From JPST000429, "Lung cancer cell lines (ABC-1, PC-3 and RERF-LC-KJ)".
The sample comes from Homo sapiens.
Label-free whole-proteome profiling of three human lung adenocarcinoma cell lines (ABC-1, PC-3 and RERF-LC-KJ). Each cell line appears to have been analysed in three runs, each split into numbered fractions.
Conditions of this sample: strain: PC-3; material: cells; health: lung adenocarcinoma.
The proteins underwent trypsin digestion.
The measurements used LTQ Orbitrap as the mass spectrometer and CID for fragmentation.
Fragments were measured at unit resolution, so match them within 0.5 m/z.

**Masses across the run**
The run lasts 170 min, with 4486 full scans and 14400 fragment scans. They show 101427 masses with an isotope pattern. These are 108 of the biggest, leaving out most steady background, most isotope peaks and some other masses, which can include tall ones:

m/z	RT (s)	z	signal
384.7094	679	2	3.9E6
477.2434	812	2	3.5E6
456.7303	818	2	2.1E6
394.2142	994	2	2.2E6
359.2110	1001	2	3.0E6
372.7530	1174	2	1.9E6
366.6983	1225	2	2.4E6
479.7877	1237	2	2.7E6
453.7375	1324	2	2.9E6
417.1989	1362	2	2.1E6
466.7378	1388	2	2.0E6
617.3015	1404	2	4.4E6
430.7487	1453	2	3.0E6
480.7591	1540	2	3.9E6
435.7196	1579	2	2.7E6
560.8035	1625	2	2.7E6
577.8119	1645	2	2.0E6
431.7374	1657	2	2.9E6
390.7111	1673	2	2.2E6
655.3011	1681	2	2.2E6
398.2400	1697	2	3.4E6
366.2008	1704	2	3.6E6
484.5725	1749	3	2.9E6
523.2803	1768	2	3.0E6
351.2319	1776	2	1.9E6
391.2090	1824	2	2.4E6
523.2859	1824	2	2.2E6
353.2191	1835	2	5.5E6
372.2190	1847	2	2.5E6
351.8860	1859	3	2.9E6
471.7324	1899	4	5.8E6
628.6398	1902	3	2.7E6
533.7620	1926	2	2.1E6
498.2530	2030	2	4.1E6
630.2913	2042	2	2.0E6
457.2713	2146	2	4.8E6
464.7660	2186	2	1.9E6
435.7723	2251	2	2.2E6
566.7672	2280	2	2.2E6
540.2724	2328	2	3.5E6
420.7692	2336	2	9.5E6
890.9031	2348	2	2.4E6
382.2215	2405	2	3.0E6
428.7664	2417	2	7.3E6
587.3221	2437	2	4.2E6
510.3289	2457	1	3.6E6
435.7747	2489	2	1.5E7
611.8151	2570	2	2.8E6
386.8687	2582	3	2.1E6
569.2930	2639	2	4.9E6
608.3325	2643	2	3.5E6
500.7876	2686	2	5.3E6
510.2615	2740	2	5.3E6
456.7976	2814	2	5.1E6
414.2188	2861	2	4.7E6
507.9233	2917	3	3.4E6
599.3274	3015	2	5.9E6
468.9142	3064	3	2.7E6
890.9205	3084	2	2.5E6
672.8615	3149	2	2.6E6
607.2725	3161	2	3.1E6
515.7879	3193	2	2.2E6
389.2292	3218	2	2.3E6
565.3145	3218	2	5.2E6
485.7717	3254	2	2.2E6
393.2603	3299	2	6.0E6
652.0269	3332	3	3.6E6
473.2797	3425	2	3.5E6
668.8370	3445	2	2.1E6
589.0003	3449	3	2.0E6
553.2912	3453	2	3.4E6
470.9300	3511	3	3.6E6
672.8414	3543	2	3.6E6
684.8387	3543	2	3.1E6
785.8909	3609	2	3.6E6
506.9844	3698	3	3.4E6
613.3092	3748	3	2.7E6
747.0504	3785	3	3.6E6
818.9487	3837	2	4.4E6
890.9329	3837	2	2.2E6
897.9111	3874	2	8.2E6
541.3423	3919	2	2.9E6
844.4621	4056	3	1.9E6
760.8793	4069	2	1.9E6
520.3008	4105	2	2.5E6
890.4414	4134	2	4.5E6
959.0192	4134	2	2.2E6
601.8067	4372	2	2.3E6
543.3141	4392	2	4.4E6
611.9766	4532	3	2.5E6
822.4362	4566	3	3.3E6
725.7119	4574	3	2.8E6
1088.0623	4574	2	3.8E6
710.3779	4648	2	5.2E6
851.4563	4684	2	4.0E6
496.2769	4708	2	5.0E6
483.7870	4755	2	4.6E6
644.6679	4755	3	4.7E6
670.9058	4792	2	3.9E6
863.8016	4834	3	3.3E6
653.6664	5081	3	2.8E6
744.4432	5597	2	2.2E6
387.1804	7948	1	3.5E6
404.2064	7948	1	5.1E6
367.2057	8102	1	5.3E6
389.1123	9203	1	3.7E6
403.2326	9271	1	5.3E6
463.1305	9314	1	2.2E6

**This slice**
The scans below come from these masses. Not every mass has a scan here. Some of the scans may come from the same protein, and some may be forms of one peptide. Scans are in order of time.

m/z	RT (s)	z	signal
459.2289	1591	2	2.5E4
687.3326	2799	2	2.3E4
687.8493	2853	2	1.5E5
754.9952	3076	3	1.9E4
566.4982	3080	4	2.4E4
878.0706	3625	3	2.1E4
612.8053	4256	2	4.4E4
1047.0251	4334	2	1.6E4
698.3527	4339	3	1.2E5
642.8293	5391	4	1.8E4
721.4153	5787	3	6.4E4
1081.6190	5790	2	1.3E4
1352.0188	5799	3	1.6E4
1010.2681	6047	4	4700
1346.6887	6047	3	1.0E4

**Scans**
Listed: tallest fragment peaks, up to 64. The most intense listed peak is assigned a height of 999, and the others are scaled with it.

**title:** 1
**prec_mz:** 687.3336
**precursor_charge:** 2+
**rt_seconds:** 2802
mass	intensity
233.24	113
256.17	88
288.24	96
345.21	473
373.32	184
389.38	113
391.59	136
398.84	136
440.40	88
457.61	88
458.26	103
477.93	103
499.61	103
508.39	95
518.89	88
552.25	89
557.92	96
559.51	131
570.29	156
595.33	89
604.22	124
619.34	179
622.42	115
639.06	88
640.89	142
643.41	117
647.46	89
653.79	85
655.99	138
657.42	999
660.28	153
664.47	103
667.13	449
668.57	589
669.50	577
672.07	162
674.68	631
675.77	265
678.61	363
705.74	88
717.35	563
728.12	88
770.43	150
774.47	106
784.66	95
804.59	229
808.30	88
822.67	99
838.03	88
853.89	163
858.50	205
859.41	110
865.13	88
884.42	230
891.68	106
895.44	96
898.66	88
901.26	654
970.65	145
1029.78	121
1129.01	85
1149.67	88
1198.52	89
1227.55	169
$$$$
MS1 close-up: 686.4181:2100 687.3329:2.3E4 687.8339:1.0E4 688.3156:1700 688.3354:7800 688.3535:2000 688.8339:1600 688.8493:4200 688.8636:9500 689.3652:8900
Candidates:
#1 [-17.0265]-QEESLM[+15.9949]PSQVVK - good
Explained peaks:
  345.21 y3
  552.25 b5-H2O
  570.29 b5
  657.42 y6
  678.61 parent-H2O^2+
  717.35 b6
  804.59 y7
  884.42 b8-NH3
  901.26 b8
  1227.55 b11

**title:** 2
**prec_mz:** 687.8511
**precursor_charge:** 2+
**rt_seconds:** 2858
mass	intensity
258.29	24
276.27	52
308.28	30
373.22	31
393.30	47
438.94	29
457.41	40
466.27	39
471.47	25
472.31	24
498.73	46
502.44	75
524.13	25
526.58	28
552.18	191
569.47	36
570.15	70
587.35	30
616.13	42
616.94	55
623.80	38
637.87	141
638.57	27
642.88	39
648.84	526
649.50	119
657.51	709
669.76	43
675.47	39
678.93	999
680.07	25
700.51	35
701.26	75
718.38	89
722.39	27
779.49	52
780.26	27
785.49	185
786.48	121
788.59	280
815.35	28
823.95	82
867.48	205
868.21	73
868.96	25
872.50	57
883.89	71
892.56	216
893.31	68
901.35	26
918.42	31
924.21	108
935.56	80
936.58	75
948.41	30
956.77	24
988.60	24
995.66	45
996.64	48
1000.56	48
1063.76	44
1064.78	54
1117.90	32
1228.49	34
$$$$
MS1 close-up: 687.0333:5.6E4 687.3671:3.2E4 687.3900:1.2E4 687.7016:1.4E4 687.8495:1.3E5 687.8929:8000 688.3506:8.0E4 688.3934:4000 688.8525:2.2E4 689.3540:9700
Candidates:
#1 QEESLMPSQVVK - firm
Explained peaks:
  258.29 b2
  569.47 b5-H2O
  587.35 b5
  657.51 y6
  678.93 parent-H2O^2+
  700.51 b6-H2O
  718.38 b6
  788.59 y7
  815.35 b7
  988.60 y9

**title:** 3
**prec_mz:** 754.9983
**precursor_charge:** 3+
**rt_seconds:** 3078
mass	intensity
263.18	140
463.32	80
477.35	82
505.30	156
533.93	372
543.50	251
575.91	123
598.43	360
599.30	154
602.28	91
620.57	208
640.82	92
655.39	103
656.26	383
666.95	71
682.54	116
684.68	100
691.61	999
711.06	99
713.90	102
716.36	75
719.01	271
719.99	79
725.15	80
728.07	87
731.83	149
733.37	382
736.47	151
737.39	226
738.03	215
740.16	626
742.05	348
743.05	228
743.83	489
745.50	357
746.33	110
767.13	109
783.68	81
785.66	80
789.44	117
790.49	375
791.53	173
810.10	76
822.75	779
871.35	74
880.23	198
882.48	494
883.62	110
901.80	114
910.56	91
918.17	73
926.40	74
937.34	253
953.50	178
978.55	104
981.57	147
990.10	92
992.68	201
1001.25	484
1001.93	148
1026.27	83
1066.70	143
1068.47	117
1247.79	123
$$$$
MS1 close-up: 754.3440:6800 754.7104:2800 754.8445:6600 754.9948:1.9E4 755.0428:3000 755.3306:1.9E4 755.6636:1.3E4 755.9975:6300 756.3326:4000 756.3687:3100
Candidates:
#1 FHEFHSPALEDADFDNKPM[+15.9949] - firm
Explained peaks:
  263.18 y2
  477.35 b8^2+ or y8^2+
  505.30 y4
  533.93 b9^2+
  598.43 b10^2+
  656.26 y11^2+ or b11^2+
  682.54 b12-H2O^2+ or y12-H2O^2+
  691.61 y12^2+ or b12^2+
  740.16 y13^2+
  783.68 y14^2+
  822.75 b14^2+
  880.23 b15^2+
  882.48 y7 or b7
  953.50 y8 or b8
  990.10 y17^2+
  1001.25 b17^2+
  1066.70 b9
  1068.47 y9

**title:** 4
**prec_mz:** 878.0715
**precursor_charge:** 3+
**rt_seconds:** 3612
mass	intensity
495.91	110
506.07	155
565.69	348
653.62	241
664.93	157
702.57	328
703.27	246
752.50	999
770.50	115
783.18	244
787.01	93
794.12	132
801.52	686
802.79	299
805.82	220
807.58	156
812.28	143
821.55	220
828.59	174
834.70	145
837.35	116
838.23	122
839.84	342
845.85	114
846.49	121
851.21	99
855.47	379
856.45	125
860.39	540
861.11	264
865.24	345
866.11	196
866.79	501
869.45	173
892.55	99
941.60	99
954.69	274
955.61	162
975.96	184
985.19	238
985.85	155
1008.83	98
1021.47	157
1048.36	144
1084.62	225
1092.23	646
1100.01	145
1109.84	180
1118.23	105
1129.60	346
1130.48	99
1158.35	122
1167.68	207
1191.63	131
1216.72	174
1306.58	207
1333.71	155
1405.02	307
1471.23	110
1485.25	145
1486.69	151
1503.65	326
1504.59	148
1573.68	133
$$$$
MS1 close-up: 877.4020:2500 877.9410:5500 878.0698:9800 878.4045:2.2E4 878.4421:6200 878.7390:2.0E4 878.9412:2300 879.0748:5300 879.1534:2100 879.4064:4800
Candidates:
#1 VTVVC[+71.0371]EPEDYVVVSTEM[+15.9949]QSSESK - good
Explained peaks:
  565.69 y10^2+
  653.62 b11^2+
  702.57 b6
  703.27 b12^2+
  752.50 b13^2+
  846.49 b15^2+
  941.60 y8
  1092.23 b19^2+
  1129.60 y10
  1130.48 y10 iso1
  1216.72 y21^2+
  1405.02 b12
  1503.65 b13
  1504.59 b13 iso1

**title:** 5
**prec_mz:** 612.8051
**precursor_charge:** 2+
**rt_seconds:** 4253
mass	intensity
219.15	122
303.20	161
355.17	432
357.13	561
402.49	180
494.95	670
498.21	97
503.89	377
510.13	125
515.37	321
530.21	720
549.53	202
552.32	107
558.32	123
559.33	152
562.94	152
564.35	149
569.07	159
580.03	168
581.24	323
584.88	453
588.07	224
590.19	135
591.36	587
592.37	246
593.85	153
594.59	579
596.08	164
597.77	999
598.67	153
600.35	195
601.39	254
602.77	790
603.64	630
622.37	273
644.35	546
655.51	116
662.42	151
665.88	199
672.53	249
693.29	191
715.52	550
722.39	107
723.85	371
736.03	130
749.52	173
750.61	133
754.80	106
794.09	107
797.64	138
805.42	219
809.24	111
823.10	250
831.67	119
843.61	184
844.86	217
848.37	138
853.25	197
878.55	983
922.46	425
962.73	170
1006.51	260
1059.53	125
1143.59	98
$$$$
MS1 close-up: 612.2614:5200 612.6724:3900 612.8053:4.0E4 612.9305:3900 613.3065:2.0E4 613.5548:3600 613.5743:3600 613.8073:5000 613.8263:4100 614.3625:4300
Candidates:
#1 FAQYAEIVHF - firm
Explained peaks:
  219.15 b2
  303.20 y2
  503.89 y8^2+
  510.13 b4
  515.37 y4
  564.35 b5-NH3
  581.24 b5
  644.35 y5
  693.29 b6-NH3
  715.52 y6
  805.42 b7-H2O
  878.55 y7
  922.46 b8
  1006.51 y8
  1059.53 b9

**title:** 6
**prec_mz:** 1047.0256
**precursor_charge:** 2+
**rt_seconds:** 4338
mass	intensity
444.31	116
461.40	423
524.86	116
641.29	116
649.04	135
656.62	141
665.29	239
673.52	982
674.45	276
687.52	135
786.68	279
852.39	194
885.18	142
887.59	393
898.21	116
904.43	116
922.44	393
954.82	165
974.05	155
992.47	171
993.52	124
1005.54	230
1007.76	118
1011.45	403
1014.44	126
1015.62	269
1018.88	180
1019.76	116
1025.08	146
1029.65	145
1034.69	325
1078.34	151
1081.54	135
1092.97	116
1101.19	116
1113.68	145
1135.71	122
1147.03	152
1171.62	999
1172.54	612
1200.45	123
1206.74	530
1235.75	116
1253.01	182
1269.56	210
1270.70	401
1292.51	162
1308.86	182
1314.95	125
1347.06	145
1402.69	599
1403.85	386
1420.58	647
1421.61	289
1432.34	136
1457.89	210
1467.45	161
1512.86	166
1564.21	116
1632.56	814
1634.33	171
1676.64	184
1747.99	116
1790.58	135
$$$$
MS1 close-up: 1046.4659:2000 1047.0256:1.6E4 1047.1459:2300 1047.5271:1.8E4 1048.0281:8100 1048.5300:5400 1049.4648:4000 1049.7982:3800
Relative to scan 5, this peptide measures about 868.44 Da heavier. Shared peaks include scan 5's b8. Moved by the same mass: that scan's y2 to 1171.62 (y10 here), y5 to 1512.86 (y13 here).
Candidates:
#1 FAQYAEIVHFTLPDGTQR - firm
Explained peaks:
  444.31 y4-NH3
  461.40 y4
  673.52 y6
  674.45 y6 iso1
  786.68 y7
  887.59 y8
  904.43 b8-H2O
  922.44 b8
  1034.69 y9
  1171.62 y10
  1172.54 y10 iso1
  1206.74 b10
  1270.70 y11
  1402.69 b12-H2O
  1403.85 b12-H2O iso1
  1512.86 y13

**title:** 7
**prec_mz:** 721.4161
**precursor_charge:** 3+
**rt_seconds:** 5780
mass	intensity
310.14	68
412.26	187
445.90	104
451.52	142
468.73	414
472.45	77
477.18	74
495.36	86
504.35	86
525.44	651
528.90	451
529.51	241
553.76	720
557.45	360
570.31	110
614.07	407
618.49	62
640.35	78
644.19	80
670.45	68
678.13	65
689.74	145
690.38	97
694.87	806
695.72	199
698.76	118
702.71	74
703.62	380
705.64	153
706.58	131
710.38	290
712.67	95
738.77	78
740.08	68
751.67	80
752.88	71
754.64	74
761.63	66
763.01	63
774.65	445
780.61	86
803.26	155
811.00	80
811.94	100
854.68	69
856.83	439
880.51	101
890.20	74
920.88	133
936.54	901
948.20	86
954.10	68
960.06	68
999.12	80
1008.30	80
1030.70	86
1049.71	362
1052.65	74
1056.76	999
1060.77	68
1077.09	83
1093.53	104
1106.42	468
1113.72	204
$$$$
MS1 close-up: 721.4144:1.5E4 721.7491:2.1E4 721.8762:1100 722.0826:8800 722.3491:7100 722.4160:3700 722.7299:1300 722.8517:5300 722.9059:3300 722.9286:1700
Candidates:
#1 PTGGVGAVALLIGPNAPLIFER - good
Explained peaks:
  412.26 b5
  468.73 b11^2+
  525.44 b12^2+
  528.90 y9^2+
  553.76 b13^2+
  557.45 y10^2+
  614.07 y11^2+
  670.45 y12^2+
  694.87 b16^2+
  710.38 b9
  774.65 y6
  803.26 y15-H2O^2+
  811.94 y15^2+
  856.83 b19^2+
  936.54 b11
  954.10 y19^2+
  1049.71 b12
  1056.76 y9
  1113.72 y10

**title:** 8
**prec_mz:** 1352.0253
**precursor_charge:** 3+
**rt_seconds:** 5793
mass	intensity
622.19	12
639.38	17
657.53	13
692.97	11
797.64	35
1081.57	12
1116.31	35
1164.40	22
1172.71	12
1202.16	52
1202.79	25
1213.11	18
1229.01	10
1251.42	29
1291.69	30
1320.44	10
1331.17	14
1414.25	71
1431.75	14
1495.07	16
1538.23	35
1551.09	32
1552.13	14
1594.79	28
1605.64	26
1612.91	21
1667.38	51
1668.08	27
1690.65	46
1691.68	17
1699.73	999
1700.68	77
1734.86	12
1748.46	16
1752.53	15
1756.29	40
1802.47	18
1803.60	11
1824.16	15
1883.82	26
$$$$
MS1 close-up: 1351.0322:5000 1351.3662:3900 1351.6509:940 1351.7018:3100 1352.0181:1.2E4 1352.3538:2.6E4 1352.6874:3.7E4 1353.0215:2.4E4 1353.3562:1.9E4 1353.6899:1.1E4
Candidates:
#1 GGSITQIPILTM[+15.9949]PNDDITHPIPDLTGFITEGQIYVDR - tentative
Explained peaks:
  1116.31 b21^2+
  1164.40 b22^2+
  1699.73 y30^2+
  1756.29 y31^2+
  1883.82 b18

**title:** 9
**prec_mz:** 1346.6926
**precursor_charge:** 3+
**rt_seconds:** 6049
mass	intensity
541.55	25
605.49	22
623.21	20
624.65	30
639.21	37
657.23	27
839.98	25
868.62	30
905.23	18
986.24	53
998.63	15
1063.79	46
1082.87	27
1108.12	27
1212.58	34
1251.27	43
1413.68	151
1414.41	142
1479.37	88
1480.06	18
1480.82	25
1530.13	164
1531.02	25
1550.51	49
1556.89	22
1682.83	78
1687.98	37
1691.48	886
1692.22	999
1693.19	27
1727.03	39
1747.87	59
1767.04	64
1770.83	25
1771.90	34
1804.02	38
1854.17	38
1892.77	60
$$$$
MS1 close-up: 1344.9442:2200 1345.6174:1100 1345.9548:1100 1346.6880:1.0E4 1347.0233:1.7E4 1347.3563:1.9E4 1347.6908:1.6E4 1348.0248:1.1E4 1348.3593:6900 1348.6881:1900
Candidates:
#1 GGSITQIPILTMPNDDITHPIPDLTGFITEGQIYVDR - good
Explained peaks:
  657.23 b7
  1108.12 b21^2+
  1212.58 b12
  1413.68 y25^2+
  1479.37 y26^2+
  1480.82 y13-H2O
  1530.13 y27^2+ or b29^2+
  1691.48 y30^2+
  1727.03 y15
  1747.87 y31^2+
  1767.04 b17

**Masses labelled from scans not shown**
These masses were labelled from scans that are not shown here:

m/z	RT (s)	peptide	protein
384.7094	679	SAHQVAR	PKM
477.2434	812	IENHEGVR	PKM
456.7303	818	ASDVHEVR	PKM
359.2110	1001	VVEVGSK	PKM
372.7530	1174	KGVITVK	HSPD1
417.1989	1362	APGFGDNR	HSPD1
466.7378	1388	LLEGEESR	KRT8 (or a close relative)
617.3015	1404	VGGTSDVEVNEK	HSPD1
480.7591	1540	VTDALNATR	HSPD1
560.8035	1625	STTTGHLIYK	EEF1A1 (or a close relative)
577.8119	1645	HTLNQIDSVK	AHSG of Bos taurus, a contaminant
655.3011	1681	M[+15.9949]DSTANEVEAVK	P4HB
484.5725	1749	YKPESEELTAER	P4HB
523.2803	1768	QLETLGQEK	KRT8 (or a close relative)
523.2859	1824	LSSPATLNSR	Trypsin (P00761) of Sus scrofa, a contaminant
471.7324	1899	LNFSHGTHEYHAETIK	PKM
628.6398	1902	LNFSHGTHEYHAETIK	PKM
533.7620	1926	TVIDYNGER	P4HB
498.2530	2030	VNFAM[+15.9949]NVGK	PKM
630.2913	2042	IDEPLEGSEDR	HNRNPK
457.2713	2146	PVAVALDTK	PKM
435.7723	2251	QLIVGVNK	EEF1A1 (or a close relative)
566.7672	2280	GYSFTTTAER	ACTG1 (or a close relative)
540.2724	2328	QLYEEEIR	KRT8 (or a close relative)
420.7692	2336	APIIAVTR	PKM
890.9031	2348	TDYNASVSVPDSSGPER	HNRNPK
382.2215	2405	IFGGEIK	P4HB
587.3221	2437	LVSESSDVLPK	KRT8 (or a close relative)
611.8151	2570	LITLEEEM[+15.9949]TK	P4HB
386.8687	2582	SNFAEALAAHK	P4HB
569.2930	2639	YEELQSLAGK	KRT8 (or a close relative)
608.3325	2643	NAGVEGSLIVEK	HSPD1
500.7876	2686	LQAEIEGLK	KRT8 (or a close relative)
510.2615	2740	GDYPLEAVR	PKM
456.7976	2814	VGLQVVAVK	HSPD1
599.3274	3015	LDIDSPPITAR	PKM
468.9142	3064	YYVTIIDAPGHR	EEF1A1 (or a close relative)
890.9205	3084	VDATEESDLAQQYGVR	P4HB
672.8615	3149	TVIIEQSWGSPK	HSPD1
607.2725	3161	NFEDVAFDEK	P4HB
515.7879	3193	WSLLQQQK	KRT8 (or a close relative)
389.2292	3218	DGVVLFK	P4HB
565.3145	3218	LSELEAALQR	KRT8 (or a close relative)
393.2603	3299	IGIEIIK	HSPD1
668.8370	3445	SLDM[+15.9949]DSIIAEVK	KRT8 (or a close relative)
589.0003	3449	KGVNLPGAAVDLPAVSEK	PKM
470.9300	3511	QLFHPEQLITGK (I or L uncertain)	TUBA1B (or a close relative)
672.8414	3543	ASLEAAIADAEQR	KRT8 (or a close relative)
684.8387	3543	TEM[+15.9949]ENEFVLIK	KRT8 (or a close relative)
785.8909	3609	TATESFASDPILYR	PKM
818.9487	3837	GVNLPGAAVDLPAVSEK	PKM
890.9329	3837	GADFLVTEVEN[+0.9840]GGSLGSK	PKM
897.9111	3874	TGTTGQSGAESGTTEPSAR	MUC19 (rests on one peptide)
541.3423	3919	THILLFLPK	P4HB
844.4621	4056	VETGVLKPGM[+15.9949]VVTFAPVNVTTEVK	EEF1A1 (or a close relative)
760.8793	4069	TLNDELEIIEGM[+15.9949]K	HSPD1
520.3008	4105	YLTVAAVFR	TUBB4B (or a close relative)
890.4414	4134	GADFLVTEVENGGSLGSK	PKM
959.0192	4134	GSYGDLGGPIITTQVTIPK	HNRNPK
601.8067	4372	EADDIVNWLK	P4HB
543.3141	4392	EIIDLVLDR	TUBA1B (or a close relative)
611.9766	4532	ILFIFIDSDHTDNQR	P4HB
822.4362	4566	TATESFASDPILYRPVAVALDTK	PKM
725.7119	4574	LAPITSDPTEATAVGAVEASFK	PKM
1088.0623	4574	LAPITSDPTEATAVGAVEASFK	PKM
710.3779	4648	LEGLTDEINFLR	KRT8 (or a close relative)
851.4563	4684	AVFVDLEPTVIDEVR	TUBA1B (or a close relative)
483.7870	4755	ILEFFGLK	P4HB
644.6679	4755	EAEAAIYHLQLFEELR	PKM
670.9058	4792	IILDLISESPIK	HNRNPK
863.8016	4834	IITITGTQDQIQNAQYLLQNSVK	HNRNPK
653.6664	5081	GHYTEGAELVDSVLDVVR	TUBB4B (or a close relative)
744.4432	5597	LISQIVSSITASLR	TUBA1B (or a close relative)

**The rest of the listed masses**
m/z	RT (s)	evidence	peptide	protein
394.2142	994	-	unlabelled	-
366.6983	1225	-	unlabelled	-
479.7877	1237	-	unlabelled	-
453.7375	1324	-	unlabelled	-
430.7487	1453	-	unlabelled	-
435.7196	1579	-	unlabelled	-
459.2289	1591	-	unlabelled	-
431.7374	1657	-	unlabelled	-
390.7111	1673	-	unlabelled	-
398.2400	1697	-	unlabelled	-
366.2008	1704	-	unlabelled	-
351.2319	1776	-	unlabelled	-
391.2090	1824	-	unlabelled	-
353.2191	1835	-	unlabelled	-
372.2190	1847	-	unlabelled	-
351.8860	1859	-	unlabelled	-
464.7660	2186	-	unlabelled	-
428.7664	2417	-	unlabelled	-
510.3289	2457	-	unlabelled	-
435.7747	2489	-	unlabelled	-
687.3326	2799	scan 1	[-17.0265]-QEESLM[+15.9949]PSQVVK	EHD1
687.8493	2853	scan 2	QEESLMPSQVVK	EHD1
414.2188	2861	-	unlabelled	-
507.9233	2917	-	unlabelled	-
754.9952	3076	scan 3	FHEFHSPALEDADFDNKPM[+15.9949]	EHD1 (or a close relative)
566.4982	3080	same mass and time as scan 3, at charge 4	FHEFHSPALEDADFDNKPM[+15.9949]	EHD1 (or a close relative)
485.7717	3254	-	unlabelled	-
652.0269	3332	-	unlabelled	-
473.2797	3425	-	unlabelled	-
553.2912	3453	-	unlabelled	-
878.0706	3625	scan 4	VTVVC[+71.0371]EPEDYVVVSTEM[+15.9949]QSSESK	ATIC
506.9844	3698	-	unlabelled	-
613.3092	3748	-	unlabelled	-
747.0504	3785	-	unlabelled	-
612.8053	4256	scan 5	FAQYAEIVHF	ATP6V1B1
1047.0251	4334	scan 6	FAQYAEIVHFTLPDGTQR	ATP6V1B1
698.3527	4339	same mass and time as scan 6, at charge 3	FAQYAEIVHFTLPDGTQR	ATP6V1B1
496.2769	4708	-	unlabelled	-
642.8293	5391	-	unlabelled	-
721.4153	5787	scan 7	PTGGVGAVALLIGPNAPLIFER	HMGCS1
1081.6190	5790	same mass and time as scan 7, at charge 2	PTGGVGAVALLIGPNAPLIFER	HMGCS1
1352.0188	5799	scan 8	GGSITQIPILTM[+15.9949]PNDDITHPIPDLTGFITEGQIYVDR (uncertain)	ATP6V1B1, if the peptide is right
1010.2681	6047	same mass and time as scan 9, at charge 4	GGSITQIPILTMPNDDITHPIPDLTGFITEGQIYVDR	ATP6V1B1
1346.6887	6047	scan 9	GGSITQIPILTMPNDDITHPIPDLTGFITEGQIYVDR	ATP6V1B1
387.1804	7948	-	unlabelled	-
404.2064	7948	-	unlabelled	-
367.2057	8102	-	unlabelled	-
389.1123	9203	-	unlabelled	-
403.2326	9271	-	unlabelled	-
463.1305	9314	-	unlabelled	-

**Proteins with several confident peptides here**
- Scans 1, 2 and 3: 2 peptides of EH domain-containing protein 1 (EHD1, Q9H4M9). These scans cover residues 42-60 and 399-410 of its 534 residues. 1 of the peptides could also come from a close relative.
- Scans 5, 6 and 9: 3 peptides of V-type proton ATPase subunit B, kidney isoform (ATP6V1B1, P15313). These scans cover residues 59-76 and 339-375 of its 513 residues. Scan 8 may belong here too.